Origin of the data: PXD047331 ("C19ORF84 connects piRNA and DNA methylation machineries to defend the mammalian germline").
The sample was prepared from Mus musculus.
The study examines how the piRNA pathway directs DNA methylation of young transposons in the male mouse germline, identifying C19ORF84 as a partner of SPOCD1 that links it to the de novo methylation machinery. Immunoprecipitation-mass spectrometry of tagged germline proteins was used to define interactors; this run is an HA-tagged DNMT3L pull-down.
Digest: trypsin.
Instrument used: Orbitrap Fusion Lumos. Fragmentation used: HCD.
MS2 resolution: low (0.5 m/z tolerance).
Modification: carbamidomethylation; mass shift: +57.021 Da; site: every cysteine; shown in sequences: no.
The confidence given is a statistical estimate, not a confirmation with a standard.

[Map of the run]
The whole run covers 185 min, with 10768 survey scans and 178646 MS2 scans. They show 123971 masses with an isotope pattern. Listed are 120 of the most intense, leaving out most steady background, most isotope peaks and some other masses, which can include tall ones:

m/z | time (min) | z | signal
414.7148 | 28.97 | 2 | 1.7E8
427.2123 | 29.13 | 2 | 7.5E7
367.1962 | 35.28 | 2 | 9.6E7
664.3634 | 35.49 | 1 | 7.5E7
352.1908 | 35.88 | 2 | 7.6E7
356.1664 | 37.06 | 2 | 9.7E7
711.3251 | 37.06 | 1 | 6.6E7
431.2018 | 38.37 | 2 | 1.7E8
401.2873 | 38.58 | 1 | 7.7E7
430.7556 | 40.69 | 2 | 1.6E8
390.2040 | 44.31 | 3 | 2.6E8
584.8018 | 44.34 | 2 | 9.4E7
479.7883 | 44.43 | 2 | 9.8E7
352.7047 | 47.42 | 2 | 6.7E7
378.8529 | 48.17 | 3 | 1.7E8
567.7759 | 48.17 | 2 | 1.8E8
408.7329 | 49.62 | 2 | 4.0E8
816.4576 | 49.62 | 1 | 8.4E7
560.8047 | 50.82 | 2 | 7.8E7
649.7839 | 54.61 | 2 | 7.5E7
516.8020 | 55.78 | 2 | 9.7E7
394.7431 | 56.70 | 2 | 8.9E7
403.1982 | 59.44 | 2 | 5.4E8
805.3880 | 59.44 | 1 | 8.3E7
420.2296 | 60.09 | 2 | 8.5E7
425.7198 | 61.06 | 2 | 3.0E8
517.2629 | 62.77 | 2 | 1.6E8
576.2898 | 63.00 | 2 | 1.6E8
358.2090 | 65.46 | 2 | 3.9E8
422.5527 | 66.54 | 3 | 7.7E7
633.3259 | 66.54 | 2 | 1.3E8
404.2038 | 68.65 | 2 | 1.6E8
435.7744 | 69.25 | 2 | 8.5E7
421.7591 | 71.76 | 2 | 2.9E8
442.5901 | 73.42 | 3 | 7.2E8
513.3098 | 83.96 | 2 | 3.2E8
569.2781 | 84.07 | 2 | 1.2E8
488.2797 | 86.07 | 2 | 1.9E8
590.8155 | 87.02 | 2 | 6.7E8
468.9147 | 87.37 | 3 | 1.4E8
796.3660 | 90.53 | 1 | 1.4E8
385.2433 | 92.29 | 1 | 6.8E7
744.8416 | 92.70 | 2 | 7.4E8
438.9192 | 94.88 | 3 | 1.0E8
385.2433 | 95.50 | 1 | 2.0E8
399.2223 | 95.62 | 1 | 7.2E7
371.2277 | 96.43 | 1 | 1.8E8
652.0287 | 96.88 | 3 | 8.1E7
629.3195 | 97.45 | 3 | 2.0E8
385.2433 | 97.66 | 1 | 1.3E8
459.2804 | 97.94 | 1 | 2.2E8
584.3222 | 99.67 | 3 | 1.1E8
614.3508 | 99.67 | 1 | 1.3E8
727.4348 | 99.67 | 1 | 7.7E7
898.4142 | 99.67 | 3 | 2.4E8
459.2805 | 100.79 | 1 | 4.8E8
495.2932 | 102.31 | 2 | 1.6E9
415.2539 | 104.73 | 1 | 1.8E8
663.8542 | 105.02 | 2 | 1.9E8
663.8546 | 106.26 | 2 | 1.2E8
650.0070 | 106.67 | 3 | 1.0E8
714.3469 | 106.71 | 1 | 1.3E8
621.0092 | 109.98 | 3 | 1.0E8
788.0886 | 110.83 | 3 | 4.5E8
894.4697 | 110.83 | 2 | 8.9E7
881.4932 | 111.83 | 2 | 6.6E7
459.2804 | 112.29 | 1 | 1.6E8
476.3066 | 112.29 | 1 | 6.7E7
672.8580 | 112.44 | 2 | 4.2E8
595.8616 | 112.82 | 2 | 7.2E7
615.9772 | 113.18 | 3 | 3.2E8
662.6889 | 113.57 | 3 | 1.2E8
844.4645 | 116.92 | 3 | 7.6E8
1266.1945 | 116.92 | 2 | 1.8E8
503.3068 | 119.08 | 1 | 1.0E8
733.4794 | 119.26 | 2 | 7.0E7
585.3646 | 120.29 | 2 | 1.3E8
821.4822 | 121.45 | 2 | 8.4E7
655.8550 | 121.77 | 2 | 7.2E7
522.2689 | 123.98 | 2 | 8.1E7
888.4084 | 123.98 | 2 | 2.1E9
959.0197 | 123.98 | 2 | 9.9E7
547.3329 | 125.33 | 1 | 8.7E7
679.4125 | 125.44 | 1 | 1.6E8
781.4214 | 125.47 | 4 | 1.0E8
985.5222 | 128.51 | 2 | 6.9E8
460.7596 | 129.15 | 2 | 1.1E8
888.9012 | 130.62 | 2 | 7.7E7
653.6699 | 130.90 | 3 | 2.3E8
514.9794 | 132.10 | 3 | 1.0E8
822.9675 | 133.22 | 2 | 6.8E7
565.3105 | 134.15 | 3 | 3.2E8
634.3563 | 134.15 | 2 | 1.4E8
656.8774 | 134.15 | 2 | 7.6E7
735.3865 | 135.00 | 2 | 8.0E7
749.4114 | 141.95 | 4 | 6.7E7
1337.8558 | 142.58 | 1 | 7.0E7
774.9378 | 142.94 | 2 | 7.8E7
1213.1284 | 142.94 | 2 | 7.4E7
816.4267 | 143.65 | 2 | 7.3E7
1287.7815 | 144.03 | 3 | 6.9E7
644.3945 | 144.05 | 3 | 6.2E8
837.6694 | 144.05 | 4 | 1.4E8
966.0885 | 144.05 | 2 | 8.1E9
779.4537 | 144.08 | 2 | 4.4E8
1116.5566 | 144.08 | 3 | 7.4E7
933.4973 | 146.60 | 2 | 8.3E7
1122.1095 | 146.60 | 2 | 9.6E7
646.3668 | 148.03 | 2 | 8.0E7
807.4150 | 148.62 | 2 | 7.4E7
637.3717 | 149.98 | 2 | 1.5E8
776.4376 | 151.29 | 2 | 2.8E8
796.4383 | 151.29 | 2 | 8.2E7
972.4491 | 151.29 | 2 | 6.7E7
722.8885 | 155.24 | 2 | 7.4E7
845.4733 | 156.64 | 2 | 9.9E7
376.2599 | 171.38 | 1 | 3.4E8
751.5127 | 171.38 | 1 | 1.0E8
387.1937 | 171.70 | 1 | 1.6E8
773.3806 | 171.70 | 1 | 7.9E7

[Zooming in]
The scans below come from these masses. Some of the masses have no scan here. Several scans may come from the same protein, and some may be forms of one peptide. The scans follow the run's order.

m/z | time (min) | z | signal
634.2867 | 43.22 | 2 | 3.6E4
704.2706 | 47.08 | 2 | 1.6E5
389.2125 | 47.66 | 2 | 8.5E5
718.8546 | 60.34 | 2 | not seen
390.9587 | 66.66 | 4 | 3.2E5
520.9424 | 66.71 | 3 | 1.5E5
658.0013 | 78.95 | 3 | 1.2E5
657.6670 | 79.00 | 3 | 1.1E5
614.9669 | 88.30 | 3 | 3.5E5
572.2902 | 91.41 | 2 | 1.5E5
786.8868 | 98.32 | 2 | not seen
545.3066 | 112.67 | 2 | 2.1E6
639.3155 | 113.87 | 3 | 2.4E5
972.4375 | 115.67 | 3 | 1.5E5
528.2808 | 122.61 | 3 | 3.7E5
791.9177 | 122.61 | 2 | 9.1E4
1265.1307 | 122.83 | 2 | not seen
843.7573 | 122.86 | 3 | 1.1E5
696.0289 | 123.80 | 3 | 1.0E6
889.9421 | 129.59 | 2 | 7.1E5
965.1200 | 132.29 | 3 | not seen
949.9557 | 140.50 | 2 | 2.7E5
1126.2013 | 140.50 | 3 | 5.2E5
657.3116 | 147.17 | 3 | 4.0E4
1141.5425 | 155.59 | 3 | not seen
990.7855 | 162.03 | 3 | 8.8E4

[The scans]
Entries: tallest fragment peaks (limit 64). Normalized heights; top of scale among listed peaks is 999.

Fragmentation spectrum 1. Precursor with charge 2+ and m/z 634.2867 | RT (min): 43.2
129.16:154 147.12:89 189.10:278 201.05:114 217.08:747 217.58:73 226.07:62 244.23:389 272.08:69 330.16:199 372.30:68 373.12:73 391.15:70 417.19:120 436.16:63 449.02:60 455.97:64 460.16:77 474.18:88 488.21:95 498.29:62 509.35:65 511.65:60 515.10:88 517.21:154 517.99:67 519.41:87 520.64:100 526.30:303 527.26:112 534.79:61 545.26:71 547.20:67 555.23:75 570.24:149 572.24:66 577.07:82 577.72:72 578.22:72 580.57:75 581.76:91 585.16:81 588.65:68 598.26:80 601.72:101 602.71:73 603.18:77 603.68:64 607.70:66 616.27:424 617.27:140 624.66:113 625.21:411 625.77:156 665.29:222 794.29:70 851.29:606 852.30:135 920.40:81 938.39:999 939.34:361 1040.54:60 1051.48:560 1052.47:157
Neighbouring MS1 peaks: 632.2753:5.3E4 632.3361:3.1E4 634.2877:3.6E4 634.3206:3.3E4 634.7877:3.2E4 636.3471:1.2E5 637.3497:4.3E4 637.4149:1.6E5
Sequences that fit:
* SELSGESNTSEK: 0.99
Ion assignments:
mz,ion
938.39,y9
217.08,b2
851.29,y8
1051.48,y10
625.21,p-H2O^2
939.34,y9 isotope
526.30,y10^2
189.10,a2
665.29,y6
330.16,b3
1052.47,y10 isotope
517.21,y10-H2O^2
129.16,y1-H2O
852.30,y8 isotope
417.19,b4
581.76,y11-H2O^2
147.12,y1
474.18,b5
920.40,y9-H2O
585.16,b6-H2O
603.18,b6
794.29,y7

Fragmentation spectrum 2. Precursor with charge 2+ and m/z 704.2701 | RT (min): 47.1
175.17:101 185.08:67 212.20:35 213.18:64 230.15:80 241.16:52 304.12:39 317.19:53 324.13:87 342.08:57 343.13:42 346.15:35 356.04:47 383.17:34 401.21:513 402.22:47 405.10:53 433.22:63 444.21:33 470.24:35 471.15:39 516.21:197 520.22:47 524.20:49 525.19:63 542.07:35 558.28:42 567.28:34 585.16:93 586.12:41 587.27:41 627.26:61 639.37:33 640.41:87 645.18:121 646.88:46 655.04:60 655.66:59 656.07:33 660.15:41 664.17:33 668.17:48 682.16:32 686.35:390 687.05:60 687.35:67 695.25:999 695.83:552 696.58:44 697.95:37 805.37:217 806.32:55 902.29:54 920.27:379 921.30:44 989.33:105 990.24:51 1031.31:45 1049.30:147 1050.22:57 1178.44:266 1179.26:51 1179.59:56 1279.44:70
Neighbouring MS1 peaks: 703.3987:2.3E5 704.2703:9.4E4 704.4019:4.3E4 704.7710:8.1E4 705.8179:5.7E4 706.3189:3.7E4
Sequences that fit:
* QTEEDCEDPER: 0.99
Ion assignments:
mz,ion
695.25,p-H2O^2
401.21,y3
920.27,y7
1178.44,y9
805.37,y6
516.21,y4
1049.30,y8
645.18,y5
989.33,b8-H2O
175.17,y1
585.16,b5-H2O
640.41,y10^2
230.15,b2
1279.44,y10
213.18,b2-NH3
525.19,y8^2
627.26,y5-H2O
1050.22,y8 isotope
342.08,b3-NH3
806.32,y6 isotope
902.29,y7-H2O
1179.26,y9 isotope
402.22,y3 isotope
1031.31,y8-H2O
921.30,y7 isotope
304.12,y2
471.15,b4-NH3
212.20,b2-H2O
470.24,b4-H2O
383.17,y3-H2O

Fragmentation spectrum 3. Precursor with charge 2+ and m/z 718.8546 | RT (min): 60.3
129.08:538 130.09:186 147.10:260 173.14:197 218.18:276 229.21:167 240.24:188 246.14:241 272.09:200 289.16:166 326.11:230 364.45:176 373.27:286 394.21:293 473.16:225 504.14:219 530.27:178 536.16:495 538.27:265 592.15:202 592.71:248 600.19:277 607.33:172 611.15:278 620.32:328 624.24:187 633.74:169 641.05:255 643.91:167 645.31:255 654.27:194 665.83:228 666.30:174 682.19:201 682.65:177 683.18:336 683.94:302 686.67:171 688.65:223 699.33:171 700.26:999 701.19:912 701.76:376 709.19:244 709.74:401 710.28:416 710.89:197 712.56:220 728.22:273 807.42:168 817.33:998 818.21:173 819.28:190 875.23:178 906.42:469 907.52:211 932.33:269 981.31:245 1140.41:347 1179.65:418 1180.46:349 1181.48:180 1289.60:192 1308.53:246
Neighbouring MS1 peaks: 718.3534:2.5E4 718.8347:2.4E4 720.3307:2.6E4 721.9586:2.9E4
Sequences that fit:
* KQCISWEGASAAK with an M+1 precursor: 0.99
Ion assignments:
mz,ion
129.08,y1-H2O
906.42,y9
1179.65,y11
710.28,p-NH3^2
709.74,p-H2O^2
1180.46,y11 isotope
600.19,b5-NH3
218.18,y2
932.33,b7
147.10,y1
645.31,b12^2 or y12-H2O^2
504.14,y6
907.52,y9 isotope
654.27,y12^2
1289.60,b12
819.28,y8
240.24,b2-NH3
530.27,b4
229.21,a2
289.16,y3

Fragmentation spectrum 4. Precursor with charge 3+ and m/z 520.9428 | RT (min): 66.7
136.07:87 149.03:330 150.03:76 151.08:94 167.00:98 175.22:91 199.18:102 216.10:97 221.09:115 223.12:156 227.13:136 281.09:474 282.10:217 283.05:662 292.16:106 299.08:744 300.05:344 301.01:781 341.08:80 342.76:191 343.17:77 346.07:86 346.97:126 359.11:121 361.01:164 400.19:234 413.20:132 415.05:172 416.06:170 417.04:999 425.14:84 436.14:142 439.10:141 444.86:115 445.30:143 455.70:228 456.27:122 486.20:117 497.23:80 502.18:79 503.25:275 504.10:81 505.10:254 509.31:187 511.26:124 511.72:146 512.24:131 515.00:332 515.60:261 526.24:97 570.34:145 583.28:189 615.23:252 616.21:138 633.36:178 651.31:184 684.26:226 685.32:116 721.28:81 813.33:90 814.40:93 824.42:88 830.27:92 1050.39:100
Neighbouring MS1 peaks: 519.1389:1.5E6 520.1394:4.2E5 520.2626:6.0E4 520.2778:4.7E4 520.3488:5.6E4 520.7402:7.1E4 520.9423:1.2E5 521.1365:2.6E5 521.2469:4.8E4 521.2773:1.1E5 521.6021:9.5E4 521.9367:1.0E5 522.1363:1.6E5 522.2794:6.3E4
Sequences that fit:
* EVHATIPETGLTHR: 0.99
Ion assignments:
mz,ion
515.00,p-H2O^3
455.70,y8^2
684.26,y6
342.76,y6^2
583.28,y5
509.31,b10-H2O^2 or y4-NH3
651.31,b6
633.36,b6-H2O
439.10,b8^2 or y12-H2O^3
413.20,y3
512.24,y9^2
685.32,y6 isotope
292.16,y5^2
526.24,y4
175.22,y1
813.33,y7

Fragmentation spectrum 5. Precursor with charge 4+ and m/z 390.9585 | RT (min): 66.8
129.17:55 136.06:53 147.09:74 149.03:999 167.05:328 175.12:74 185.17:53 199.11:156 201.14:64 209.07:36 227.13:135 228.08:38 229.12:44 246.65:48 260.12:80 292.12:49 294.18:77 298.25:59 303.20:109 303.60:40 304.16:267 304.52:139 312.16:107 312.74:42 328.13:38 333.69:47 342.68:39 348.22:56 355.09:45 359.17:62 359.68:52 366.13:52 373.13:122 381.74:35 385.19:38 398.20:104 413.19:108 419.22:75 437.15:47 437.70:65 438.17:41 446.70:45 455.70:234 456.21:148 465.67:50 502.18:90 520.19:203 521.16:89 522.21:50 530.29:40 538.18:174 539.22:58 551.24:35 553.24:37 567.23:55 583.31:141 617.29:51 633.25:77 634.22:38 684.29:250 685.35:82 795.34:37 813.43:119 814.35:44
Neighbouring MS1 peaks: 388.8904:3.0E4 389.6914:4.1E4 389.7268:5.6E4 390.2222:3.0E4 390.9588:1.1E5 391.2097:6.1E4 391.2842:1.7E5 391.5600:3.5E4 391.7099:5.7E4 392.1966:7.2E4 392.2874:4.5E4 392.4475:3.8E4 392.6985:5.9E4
Same neutral mass as scan 4, at another charge and at about the same time. Shared peaks include scan 4's y1, y3, y5, y6, y7 and y8^2.
Sequences that fit:
* EVHATIPETGLTHR: 0.99
Ion assignments:
mz,ion
304.16,y8^3
684.29,y6
455.70,y8^2
520.19,b5-H2O
538.18,b5
583.31,y5
813.43,y7
413.19,y3
312.16,y2
398.20,y7-H2O^2
521.16,b5-H2O isotope
685.35,y6 isotope
294.18,y2-H2O
419.22,b4-H2O
175.12,y1
201.14,a2
539.22,b5 isotope
366.13,b3
437.15,b4
229.12,b2
814.35,y7 isotope

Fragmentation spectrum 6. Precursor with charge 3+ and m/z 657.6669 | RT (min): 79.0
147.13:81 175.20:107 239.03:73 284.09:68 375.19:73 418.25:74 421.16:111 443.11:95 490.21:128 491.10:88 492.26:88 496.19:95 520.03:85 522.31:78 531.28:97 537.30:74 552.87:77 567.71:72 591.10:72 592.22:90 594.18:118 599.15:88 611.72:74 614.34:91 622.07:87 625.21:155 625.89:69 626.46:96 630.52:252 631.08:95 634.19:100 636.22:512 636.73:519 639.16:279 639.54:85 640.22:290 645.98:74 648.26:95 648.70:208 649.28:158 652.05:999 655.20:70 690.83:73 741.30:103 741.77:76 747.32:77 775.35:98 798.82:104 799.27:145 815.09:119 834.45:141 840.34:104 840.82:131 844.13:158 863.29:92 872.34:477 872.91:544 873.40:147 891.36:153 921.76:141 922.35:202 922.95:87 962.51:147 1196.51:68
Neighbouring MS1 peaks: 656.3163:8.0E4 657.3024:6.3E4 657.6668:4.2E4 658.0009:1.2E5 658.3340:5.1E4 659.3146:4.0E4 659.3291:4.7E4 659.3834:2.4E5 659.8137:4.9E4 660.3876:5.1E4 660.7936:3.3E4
Sequences that fit:
* KVFDTALSM[Oxidation]AGSSELKDR: 0.99
Ion assignments:
mz,ion
652.05,p-H2O^3
872.91,y16^2
922.35,y17^2
891.36,y8
962.51,y9
799.27,y15^2
834.45,y7
490.21,b4
175.20,y1
741.30,y14^2
775.35,b7
531.28,y4
599.15,y11^2
747.32,y6
418.25,y3
690.83,y13^2
375.19,b3
591.10,b5
655.20,y12^2
1196.51,y11

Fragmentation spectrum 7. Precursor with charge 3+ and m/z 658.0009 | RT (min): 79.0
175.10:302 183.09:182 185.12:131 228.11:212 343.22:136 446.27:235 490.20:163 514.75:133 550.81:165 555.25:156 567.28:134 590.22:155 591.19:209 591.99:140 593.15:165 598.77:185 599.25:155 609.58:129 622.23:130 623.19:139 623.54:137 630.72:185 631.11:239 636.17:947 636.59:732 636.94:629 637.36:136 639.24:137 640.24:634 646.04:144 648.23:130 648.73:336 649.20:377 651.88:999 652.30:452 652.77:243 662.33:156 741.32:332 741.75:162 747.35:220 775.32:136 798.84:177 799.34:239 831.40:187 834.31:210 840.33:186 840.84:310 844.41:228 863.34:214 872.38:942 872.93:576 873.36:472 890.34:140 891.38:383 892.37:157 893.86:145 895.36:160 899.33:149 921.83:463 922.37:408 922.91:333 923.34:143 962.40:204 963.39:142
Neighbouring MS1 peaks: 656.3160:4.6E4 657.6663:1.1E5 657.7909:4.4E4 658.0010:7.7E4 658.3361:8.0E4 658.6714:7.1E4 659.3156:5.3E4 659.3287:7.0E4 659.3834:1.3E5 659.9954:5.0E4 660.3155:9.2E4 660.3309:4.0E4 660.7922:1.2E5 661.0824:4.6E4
Sequences that fit:
* KVFDTALSM[Oxidation]AGSSELKDR with an M+1 precursor: 0.99
Ion assignments:
mz,ion
651.88,p-H2O^3
872.38,y16^2
921.83,y17^2
891.38,y8
741.32,y14^2
175.10,y1
799.34,y15^2
446.27,y8^2
844.41,b8-H2O
747.35,y6
228.11,b2
834.31,y7
591.19,b5
962.40,y9
598.77,y11^2
490.20,b4
892.37,y8 isotope
555.25,y10^2
662.33,b6
963.39,y9 isotope
775.32,b7

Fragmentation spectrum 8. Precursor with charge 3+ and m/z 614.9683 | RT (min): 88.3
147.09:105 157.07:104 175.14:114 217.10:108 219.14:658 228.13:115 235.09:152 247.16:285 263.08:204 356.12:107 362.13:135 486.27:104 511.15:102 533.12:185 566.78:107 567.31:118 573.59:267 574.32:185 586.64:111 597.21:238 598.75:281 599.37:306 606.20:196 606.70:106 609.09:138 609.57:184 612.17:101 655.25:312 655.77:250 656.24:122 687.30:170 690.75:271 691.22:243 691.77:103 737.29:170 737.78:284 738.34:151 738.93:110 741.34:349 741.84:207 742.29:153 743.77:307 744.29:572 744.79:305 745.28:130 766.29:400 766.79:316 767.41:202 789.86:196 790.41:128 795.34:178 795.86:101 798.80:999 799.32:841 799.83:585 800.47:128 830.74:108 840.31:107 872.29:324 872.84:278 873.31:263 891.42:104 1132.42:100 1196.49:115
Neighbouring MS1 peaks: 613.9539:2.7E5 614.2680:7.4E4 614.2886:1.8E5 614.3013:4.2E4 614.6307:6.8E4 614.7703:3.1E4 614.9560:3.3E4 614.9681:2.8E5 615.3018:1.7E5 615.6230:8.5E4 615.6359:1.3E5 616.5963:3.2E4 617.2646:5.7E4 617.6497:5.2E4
Relative to scan 6, the neutral mass is about 128.10 Da lighter. Recurring here: that scan's y1, y8, y11, y11^2, y12^2, y13^2, y14^2 and y15^2. Shifted by that mass: scan 6's b3 to 247.16 (b2 here), b4 to 362.13 (b3 here).
Sequences that fit:
* VFDTALSM[Oxidation]AGSSELKDR: 0.99
Ion assignments:
mz,ion
798.80,y15^2
219.14,a2
741.34,y14^2
872.29,y16^2
655.25,y12^2
247.16,b2
598.75,y11^2
690.75,y13^2
533.12,y15^3
609.09,p-H2O^3
362.13,b3
1196.49,y11
175.14,y1
157.07,y1-H2O
891.42,y8

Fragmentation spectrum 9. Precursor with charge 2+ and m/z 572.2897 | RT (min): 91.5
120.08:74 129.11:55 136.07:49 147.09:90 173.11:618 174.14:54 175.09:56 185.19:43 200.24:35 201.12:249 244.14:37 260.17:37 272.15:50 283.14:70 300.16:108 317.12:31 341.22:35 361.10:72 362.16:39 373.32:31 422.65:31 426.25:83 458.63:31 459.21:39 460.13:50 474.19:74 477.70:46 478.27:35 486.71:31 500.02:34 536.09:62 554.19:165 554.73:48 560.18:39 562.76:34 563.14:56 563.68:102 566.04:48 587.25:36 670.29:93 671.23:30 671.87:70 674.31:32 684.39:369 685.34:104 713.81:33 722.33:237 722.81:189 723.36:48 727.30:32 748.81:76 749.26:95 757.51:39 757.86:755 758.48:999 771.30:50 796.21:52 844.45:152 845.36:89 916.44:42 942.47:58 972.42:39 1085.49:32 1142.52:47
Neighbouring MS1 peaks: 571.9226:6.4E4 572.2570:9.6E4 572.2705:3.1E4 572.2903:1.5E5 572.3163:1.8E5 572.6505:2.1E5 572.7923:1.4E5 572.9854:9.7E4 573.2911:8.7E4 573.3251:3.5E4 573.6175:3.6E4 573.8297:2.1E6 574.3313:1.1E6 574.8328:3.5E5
Sequences that fit:
* GNQCPLLWR: 0.99
Ion assignments:
mz,ion
684.39,y5
844.45,y6
300.16,b3
685.34,y5 isotope
670.29,b6
845.36,y6 isotope
474.19,y3
361.10,y2
283.14,b3-NH3
175.09,y1
272.15,a3
460.13,b4
972.42,y7
587.25,y4
486.71,y7^2
671.23,b6 isotope

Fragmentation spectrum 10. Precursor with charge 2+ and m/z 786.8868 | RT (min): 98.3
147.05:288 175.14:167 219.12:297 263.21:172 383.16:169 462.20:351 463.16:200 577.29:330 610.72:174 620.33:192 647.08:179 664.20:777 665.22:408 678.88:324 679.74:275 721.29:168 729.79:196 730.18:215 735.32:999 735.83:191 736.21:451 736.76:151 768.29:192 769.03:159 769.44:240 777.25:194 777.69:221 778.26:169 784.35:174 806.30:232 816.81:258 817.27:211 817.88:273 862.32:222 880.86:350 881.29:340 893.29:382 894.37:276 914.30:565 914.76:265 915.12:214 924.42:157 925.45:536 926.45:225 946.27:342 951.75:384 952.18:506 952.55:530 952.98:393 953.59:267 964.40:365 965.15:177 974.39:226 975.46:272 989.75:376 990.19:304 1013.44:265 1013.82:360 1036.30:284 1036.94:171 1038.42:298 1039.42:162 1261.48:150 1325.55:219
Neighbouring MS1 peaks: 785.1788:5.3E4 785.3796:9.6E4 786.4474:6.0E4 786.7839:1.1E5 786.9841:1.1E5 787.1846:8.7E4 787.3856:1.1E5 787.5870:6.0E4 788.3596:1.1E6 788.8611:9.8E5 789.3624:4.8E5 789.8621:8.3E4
Sequences that fit:
* VFDTALSM[Oxidation]AGSSELK with an M+1 precursor: 0.60
Ion assignments:
mz,ion
925.45,y9
952.55,b9
881.29,b8
1038.42,y10
219.12,a2
147.05,y1
926.45,y9 isotope
1325.55,y13
777.25,p-H2O^2
620.33,y6
647.08,b6
1039.42,y10 isotope
924.42,a9

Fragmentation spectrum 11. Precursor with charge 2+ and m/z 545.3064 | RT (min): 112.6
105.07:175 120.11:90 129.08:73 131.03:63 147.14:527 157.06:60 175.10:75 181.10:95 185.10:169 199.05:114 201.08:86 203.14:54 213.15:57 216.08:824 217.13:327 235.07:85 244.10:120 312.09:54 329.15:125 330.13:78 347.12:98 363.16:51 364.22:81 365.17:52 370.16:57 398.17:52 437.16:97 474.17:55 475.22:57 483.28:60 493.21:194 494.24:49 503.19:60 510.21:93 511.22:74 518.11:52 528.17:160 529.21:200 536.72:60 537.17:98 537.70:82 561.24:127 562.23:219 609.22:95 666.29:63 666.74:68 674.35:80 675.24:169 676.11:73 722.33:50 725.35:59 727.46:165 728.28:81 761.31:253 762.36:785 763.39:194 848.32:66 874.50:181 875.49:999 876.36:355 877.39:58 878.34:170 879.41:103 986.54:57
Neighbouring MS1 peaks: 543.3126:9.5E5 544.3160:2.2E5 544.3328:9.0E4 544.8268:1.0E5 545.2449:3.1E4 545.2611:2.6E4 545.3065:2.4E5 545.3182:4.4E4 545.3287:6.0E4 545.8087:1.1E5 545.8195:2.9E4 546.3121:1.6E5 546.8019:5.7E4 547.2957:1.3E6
Sequences that fit:
* SQLSLSWLR: 0.99
Ion assignments:
mz,ion
216.08,b2
761.31,y6
529.21,b5
874.50,y7
561.24,y4
329.15,b3
199.05,b2-NH3
674.35,y5
175.10,y1
157.06,y1-H2O
474.17,y3
312.09,b3-NH3
398.17,b4-H2O

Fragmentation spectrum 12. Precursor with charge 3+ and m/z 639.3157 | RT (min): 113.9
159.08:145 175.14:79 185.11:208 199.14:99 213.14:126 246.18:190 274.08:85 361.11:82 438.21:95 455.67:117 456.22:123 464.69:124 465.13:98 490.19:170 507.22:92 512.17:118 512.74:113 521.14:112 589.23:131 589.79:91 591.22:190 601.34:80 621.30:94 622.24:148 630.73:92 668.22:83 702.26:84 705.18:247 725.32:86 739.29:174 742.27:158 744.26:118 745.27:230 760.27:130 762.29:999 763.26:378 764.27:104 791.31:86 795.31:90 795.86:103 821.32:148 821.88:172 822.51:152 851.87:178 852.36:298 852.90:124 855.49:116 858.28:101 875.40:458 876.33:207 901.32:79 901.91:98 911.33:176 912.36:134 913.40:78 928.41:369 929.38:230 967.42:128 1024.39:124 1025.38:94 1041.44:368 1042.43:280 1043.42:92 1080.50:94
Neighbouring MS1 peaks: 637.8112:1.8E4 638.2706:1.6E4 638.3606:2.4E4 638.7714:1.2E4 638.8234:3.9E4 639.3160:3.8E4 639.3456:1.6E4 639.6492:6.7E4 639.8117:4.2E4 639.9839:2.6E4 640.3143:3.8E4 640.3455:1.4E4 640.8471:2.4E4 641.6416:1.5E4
Sequences that fit:
* QYAHLEWLLGNTEDAR: 0.99
Ion assignments:
mz,ion
762.29,y7
875.40,y8
763.26,y7 isotope
928.41,b7
1041.44,b8
1042.43,b8 isotope
705.18,y6
929.38,b7 isotope
745.27,y7-NH3
876.33,y8 isotope
246.18,y2
591.22,y5
911.33,b7-NH3
490.19,y4
742.27,b6
159.08,immonium W
464.69,b7^2
744.26,y7-H2O
521.14,b8^2
438.21,y8^2
725.32,b6-NH3
274.08,b2-H2O
361.11,y3
175.14,y1

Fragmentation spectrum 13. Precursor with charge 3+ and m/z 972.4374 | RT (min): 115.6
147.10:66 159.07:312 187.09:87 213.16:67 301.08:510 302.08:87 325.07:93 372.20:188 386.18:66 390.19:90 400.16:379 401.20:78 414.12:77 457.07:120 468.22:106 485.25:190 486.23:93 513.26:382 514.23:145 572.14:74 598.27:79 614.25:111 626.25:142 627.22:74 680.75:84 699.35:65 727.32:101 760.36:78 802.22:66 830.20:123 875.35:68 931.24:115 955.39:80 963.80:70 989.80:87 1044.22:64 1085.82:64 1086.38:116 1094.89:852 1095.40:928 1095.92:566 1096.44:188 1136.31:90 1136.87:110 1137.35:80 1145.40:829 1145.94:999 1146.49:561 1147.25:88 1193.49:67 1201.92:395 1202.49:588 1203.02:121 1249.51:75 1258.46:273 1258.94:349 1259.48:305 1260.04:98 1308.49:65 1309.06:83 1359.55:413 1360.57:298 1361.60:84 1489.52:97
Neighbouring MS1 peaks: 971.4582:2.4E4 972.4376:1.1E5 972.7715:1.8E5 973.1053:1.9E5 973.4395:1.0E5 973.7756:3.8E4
Sequences that fit:
* GGWVLITPDEDDEEPEEEDQEIKDK: 0.90
Ion assignments:
mz,ion
1145.94,y19^2
1095.40,y18^2
1202.49,y20^2
301.08,b3
1359.55,y11
513.26,b5
400.16,b4
1258.94,y21^2
159.07,immonium W
1360.57,y11 isotope
485.25,y4-H2O or a5
372.20,y3-H2O or a4
514.23,b5 isotope
626.25,b6
614.25,y5-H2O
1136.87,y19-NH3^2 or y19-H2O^2
727.32,b7
390.19,y3
680.75,y11^2
598.27,a6
760.36,y6
401.20,b4 isotope
1249.51,y21-H2O^2
627.22,b6 isotope
875.35,y7
147.10,y1
1308.49,y22^2
699.35,a7
1085.82,y18-H2O^2

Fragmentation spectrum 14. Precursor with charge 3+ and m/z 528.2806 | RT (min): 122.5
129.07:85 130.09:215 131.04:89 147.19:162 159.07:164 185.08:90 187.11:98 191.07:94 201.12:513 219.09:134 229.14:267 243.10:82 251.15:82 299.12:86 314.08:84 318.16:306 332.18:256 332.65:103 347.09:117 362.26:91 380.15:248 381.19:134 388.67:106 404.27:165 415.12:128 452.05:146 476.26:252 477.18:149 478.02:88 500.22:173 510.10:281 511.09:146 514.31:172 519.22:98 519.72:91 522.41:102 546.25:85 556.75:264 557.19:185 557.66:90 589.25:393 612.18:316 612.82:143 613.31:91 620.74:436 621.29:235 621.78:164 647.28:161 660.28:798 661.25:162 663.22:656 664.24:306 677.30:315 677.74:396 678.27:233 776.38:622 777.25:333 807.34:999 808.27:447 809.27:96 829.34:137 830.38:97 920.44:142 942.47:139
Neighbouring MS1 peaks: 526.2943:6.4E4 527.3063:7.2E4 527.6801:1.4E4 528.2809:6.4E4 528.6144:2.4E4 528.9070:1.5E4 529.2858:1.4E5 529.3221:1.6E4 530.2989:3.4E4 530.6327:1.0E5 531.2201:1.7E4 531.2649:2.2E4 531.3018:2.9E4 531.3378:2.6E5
Sequences that fit:
* HLEPWLFAIEAEK: 0.99
Ion assignments:
mz,ion
807.34,y7
660.28,y6
663.22,b5
776.38,b6
808.27,y7 isotope
589.25,y5
777.25,b6 isotope
664.24,b5 isotope
332.18,b5^2
476.26,y4
380.15,b3
404.27,y7^2
159.07,immonium W
147.19,y1
661.25,y6 isotope
920.44,y8
347.09,y3
388.67,b6^2
522.41,p-H2O^3
129.07,y1-H2O
251.15,b2

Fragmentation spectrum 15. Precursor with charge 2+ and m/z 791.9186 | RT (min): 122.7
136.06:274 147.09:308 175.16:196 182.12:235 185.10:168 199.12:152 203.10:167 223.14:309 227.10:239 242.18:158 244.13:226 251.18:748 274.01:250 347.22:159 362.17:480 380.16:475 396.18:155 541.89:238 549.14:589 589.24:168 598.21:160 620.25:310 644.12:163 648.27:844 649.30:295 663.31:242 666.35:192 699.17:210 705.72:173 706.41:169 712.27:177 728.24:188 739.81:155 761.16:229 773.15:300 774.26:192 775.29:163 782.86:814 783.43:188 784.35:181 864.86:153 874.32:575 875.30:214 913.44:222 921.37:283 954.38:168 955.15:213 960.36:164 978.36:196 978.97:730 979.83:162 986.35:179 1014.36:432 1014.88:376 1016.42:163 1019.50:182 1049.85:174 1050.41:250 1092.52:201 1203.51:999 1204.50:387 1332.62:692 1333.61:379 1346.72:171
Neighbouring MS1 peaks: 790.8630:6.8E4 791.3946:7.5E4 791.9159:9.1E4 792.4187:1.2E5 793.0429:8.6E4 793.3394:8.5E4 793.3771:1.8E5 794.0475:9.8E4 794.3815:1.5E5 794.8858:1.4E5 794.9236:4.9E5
Same neutral mass as scan 14, in a different charge state and at about the same time. Recurring here: that scan's b2, b3, b5, y1, y3 and y5.
Sequences that fit:
* HLEPWLFAIEAEK: 0.99
Ion assignments:
mz,ion
1203.51,y10
782.86,p-H2O^2
251.18,b2
1332.62,y11
362.17,b3-H2O
380.16,b3
1204.50,y10 isotope
1333.61,y11 isotope
223.14,a2
147.09,y1
663.31,b5
589.24,y5
347.22,y3

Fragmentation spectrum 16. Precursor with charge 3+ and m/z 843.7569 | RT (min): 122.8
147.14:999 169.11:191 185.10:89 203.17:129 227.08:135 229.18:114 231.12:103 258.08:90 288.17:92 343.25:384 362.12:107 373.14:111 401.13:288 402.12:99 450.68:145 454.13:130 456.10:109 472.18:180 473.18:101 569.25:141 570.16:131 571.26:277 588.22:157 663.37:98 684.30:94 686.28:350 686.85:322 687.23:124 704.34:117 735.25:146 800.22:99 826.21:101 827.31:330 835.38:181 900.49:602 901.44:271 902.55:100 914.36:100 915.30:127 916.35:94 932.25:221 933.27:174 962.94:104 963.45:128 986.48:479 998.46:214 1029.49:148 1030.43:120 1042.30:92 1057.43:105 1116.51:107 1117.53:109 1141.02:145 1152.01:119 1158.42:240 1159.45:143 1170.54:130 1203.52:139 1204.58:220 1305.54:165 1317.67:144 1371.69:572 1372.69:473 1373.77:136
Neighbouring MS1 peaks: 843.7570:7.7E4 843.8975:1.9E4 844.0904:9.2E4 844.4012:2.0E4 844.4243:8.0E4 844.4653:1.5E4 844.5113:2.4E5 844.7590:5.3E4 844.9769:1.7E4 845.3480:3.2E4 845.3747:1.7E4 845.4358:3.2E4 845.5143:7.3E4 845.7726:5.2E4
Sequences that fit:
* TEGIAVCSNPEPASSEPVTFIPVK: 0.99
Ion assignments:
mz,ion
147.14,y1
900.49,y8
1371.69,y13
1372.69,y13 isotope
343.25,y3
686.28,y13^2
401.13,b4
571.26,b6
901.44,y8 isotope
1158.42,b11
932.25,b9
472.18,b5
450.68,y8^2
1141.02,y22-H2O^2
1159.45,b11 isotope
1203.52,y11
454.13,b5-H2O
915.30,b9-NH3
704.34,y6
373.14,a4
1116.51,y10
231.12,b2
914.36,b9-H2O
800.22,b8-H2O
402.12,b4 isotope
916.35,b9-NH3 isotope
288.17,b3

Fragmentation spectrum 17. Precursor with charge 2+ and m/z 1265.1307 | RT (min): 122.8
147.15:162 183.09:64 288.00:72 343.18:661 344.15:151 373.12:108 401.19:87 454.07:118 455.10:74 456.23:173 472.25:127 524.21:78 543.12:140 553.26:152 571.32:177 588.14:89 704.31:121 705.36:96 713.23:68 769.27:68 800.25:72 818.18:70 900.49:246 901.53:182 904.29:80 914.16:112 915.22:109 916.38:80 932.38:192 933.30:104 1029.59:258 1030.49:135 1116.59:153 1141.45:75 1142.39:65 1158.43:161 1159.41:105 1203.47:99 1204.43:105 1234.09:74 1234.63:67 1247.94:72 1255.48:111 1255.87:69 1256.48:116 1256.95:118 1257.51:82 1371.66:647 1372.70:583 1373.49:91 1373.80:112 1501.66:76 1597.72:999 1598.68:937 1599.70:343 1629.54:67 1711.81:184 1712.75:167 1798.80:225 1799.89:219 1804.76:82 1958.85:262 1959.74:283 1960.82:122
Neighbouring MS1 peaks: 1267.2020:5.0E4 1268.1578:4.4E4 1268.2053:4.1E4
Same neutral mass as scan 16, at another charge and at about the same time. Recurring here: scan 16's b11, y1, y3, y6, y8, y10, y11 and y13.
Sequences that fit:
* TEGIAVCSNPEPASSEPVTFIPVK: 0.99
Ion assignments:
mz,ion
1597.72,y15
1598.68,y15 isotope
343.18,y3
1371.66,y13
1372.70,y13 isotope
1959.74,y18 isotope
1958.85,y18
1029.59,y9 or y19^2
900.49,y8
1798.80,y17
1799.89,y17 isotope
932.38,b9
1711.81,y16
901.53,y8 isotope
571.32,b6
456.23,y4
1712.75,y16 isotope
147.15,y1
1158.43,b11
1116.59,y10
553.26,b6-H2O
472.25,b5
704.31,y6
454.07,b5-H2O
1255.48,b12
373.12,a4
1159.41,b11 isotope
933.30,b9 isotope
1203.47,y11
401.19,b4
904.29,a9
1141.45,b11-NH3
800.25,b8-H2O
288.00,b3
818.18,b8
713.23,b7-H2O
1629.54,b16
1142.39,b11-NH3 isotope

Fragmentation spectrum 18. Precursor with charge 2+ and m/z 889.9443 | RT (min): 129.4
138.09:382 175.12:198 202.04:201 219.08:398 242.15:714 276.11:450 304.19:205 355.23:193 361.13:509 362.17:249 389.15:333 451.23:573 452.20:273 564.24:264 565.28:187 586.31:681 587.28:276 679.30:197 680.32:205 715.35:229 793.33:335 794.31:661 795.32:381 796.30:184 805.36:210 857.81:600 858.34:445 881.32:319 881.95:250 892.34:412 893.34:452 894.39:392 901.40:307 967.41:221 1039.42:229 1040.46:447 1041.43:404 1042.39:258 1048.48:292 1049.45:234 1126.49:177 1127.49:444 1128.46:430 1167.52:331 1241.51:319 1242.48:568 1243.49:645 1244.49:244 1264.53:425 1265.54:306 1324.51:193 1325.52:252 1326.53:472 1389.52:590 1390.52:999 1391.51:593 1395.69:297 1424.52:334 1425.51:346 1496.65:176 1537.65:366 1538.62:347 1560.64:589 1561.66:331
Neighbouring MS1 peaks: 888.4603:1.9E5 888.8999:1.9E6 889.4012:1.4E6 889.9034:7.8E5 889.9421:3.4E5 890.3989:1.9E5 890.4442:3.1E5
Sequences that fit:
* LQLCSEFWEPSALAK: 0.99
Ion assignments:
mz,ion
242.15,b2
586.31,y6
451.23,y8^2
1264.53,y11
1537.65,y13
1538.62,y13 isotope
1425.51,y12 isotope
1424.52,y12
881.32,p-H2O^2
901.40,y8
1265.54,y11 isotope
1048.48,y9
587.28,y6 isotope
1049.45,y9 isotope
715.35,y7
355.23,b3

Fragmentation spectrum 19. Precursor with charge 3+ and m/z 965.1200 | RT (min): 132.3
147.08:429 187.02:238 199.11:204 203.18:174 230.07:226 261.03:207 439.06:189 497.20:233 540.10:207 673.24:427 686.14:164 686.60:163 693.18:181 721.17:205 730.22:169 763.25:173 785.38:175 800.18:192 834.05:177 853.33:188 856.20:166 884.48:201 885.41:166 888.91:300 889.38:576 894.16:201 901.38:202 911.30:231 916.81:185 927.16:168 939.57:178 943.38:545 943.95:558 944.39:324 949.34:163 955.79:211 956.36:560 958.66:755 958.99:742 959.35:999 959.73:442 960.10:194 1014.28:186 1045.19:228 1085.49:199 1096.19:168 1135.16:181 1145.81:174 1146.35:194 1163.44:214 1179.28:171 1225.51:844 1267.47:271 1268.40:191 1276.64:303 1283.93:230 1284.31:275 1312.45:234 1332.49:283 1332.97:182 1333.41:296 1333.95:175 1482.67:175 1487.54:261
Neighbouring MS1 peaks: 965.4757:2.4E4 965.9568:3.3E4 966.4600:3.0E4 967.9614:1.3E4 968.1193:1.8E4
Sequences that fit:
* QTEEDCEDPERQVLFDDIGQSLIR with an M+1 precursor: 0.50
Ion assignments:
mz,ion
958.66,p-H2O^3
943.95,y16^2
673.24,y6
1276.64,y11
888.91,y22^3
1332.49,y22^2
1267.47,y21^2
230.07,b2
1163.44,y10
901.38,y8
884.48,y8-NH3
1145.81,y19^2
763.25,b6

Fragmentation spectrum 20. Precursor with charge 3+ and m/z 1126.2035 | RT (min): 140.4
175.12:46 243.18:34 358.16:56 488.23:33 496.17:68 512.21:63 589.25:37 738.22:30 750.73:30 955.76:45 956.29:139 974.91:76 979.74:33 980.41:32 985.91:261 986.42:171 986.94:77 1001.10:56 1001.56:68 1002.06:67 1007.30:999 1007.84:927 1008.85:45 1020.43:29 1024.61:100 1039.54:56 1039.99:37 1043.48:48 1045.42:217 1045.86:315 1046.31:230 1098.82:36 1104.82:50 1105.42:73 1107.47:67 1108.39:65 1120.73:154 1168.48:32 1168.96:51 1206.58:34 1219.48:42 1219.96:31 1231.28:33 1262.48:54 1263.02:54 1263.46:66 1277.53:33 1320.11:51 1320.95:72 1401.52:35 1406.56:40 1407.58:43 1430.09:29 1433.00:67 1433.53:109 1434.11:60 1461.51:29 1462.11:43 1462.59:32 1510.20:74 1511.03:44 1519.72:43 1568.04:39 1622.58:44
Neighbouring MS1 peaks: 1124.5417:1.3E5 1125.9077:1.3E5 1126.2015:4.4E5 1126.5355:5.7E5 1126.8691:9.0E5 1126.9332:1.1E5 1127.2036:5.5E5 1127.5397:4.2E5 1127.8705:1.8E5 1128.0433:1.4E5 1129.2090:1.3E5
Sequences that fit:
* LEDPGPEDSTSSQSLTNVLEAVSM[Oxidation]M[Oxidation]HTSLLR: 0.90
Ion assignments:
mz,ion
1007.30,y28^3
1045.86,y29^3
985.91,b19^2
956.29,y26^3
1433.53,y26^2
1510.20,y28^2
1107.47,y9
512.21,b5
358.16,b3
1320.11,y24^2
175.12,y1
1519.72,y13
1407.58,y12 isotope
1406.56,y12
589.25,y5
1206.58,y10
243.18,b2
1277.53,y11
488.23,y4
738.22,b7
1020.43,y8

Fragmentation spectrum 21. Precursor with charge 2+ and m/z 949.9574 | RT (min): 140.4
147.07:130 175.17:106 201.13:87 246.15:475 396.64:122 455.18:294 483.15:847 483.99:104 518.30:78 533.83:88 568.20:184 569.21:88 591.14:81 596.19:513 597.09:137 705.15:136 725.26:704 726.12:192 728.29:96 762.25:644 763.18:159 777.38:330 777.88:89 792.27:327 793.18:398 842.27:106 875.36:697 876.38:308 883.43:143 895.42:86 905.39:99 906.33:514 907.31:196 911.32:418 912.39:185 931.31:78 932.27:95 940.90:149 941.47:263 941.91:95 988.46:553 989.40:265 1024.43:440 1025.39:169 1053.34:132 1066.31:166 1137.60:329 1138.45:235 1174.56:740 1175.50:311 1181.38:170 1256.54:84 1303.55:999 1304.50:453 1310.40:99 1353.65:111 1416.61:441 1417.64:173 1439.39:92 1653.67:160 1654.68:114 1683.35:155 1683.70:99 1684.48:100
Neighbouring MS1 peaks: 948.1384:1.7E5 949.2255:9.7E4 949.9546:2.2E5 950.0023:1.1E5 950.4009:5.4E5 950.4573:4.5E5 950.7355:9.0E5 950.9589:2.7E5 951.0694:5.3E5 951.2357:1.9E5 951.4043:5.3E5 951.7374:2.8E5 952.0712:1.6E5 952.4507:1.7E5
Relative to scan 12, the neutral mass is about 17.03 Da lighter. The peaks in common include scan 12's y1, y2, y5, y6, y7 and y8. Shifted by that mass: scan 12's b6 to 725.26, b7 to 911.32, b8 to 1024.43.
Sequences that fit:
* [Gln->pyro-Glu]-QYAHLEWLLGNTEDAR: 0.99
Ion assignments:
mz,ion
1303.55,y11
483.15,b4
1174.56,y10
725.26,b6
875.36,y8
762.25,y7
988.46,y9
596.19,b5
246.15,y2
1304.50,y11 isotope
1416.61,y12
1024.43,b8
911.32,b7
777.38,y13^2
1137.60,b9
1175.50,y10 isotope
876.38,y8 isotope
455.18,a4
989.40,y9 isotope
1138.45,b9 isotope
726.12,b6 isotope
912.39,b7 isotope
568.20,a5
1417.64,y12 isotope
1025.39,b8 isotope
1653.67,b14
763.18,y7 isotope
940.90,p-H2O^2
883.43,a7
597.09,b5 isotope
705.15,y6
1654.68,b14 isotope
175.17,y1
483.99,b4 isotope
591.14,y5

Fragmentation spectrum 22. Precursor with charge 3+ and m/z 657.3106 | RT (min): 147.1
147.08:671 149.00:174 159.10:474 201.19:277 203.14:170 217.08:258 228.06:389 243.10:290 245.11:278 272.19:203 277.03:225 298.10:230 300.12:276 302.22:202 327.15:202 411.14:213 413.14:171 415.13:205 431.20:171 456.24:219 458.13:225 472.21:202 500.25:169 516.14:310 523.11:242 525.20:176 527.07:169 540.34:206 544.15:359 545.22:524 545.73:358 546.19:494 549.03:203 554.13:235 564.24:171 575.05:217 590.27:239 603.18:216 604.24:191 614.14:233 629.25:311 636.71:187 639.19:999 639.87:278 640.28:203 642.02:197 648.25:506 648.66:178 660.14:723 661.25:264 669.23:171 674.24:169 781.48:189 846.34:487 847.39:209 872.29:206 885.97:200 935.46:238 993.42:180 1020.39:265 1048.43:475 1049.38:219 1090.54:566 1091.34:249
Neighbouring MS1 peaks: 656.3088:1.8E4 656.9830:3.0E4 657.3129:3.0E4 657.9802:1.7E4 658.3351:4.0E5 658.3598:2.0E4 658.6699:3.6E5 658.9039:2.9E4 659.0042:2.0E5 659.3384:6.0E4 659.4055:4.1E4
Sequences that fit:
* VQVEFFEPFWDSGEPR with an M+1 precursor: 0.99
Ion assignments:
mz,ion
660.14,y6
1090.54,y9
545.22,y5
846.34,y7
159.10,immonium W
228.06,b2
545.73,y9^2
201.19,y3^2
661.25,y6 isotope
1091.34,y9 isotope
935.46,y15^2
458.13,y4
456.24,b4
603.18,b5
847.39,y7 isotope
272.19,y2
327.15,b3
993.42,y8

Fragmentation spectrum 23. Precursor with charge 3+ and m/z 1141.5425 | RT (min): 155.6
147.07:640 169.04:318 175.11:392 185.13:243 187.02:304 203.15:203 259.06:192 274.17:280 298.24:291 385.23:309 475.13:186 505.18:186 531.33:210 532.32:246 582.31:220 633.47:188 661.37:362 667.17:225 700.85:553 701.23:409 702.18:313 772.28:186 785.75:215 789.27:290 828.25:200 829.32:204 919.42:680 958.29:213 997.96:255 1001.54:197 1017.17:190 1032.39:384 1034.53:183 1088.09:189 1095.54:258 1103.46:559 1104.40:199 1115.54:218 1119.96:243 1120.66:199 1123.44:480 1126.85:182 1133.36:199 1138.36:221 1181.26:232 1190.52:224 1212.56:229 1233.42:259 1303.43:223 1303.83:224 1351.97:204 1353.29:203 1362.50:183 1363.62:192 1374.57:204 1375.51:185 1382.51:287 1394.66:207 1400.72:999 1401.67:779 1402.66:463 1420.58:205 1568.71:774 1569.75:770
Sequences that fit:
* AYELALQDCLGQSCASSPAPAEALDCLGSLVR: 0.90
Ion assignments:
mz,ion
1400.72,y13
1401.67,y13 isotope
1568.71,y15
1569.75,y15 isotope
919.42,y8
1103.46,y10
700.85,y13^2
1123.44,y22^2
175.11,y1
1032.39,y9
661.37,b6
789.27,b7
274.17,y2
1303.83,y12
531.33,y5
828.25,y16^2
1104.40,y10 isotope
1363.62,b12 isotope
772.28,b7-NH3
1362.50,b12

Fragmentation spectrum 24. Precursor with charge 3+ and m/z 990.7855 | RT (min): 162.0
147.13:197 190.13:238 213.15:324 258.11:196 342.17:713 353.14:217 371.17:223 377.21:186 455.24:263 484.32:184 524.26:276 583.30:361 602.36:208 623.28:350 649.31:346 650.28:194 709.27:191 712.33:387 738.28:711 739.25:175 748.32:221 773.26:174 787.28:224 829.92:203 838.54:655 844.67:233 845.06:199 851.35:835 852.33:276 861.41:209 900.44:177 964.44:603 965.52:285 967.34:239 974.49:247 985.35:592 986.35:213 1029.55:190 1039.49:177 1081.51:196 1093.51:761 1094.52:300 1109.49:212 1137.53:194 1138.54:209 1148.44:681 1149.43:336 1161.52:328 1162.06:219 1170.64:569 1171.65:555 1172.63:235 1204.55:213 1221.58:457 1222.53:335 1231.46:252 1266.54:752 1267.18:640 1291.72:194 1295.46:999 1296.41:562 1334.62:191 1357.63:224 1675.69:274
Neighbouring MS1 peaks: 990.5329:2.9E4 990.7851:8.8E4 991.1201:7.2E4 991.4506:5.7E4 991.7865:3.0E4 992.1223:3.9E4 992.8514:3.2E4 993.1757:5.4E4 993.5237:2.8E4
Sequences that fit:
* VLYMDAM[Dioxidation]EYFPDELQEILDVM[Oxidation]TEK: 0.55
* VLYM[Dioxidation]DAMEYFPDELQEILDVM[Oxidation]TEK: 0.35
Localization is not certain.
Ion assignments (first sequence):
mz,ion
1295.46,b10
851.35,y7
1093.51,y9
738.28,y6
1148.44,b9
838.54,y14^2
964.44,y8
985.35,b8
1296.41,b10 isotope
1221.58,y10
623.28,y5
1149.43,b9 isotope
1222.53,y10 isotope
213.15,b2
1094.52,y9 isotope
965.52,y8 isotope
524.26,y4
852.33,y7 isotope
1675.69,y14
967.34,b8-H2O
986.35,b8 isotope
1204.55,y10-NH3
147.13,y1
258.11,y2-H2O
1334.62,y11
377.21,y3
739.25,y6 isotope

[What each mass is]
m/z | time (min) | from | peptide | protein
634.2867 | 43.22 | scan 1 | SELSGESNTSEK | Nrde2
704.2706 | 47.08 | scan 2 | QTEEDCEDPER | Nrde2
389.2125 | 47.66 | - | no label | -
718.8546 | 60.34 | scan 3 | KQCISWEGASAAK with an M+1 precursor | Nrde2
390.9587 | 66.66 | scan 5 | EVHATIPETGLTHR | Nrde2
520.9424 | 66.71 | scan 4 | EVHATIPETGLTHR | Nrde2
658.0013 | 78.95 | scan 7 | KVFDTALSM[Oxidation]AGSSELKDR with an M+1 precursor | Nrde2
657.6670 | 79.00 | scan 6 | KVFDTALSM[Oxidation]AGSSELKDR | Nrde2
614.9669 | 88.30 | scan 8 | VFDTALSM[Oxidation]AGSSELKDR | Nrde2
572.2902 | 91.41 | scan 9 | GNQCPLLWR | Nrde2
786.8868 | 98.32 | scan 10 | VFDTALSM[Oxidation]AGSSELK with an M+1 precursor (uncertain) | Nrde2, if the peptide is right
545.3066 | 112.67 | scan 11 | SQLSLSWLR | Nrde2
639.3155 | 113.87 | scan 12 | QYAHLEWLLGNTEDAR | Nrde2
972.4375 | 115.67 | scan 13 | GGWVLITPDEDDEEPEEEDQEIKDK | Nrde2
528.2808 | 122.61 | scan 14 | HLEPWLFAIEAEK | Nrde2
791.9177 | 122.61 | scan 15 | HLEPWLFAIEAEK | Nrde2
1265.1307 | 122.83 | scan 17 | TEGIAVCSNPEPASSEPVTFIPVK | Nrde2
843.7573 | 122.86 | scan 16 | TEGIAVCSNPEPASSEPVTFIPVK | Nrde2
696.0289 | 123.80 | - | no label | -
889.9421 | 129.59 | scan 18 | LQLCSEFWEPSALAK | Nrde2
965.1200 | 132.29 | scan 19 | QTEEDCEDPERQVLFDDIGQSLIR with an M+1 precursor (uncertain) | Nrde2, if the peptide is right
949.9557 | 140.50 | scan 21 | [Gln->pyro-Glu]-QYAHLEWLLGNTEDAR | Nrde2
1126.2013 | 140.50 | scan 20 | LEDPGPEDSTSSQSLTNVLEAVSM[Oxidation]M[Oxidation]HTSLLR | Nrde2
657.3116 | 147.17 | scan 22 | VQVEFFEPFWDSGEPR with an M+1 precursor | Nrde2
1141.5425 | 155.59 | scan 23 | AYELALQDCLGQSCASSPAPAEALDCLGSLVR | Nrde2
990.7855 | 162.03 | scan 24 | VLYMDAM[Dioxidation]EYFPDELQEILDVM[Oxidation]TEK (site uncertain) | Nrde2

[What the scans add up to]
- Scans 1, 2, 3, 4, 5, 6, 7, 8, 9, 11, 12, 13, 14, 15, 16, 17, 18, 20, 21, 22, 23 and 24: 17 peptides of Nuclear exosome regulator NRDE2 (Nrde2, Q80XC6). These scans cover residues 68-79, 209-221, 242-265, 397-411, 523-538, 557-581, 612-622, 739-747, 793-826, 885-916, 948-978, 1038-1050, 1066-1079, 1093-1101 and 1132-1155 of its 1172 residues. Scans 10 and 19 may belong here too.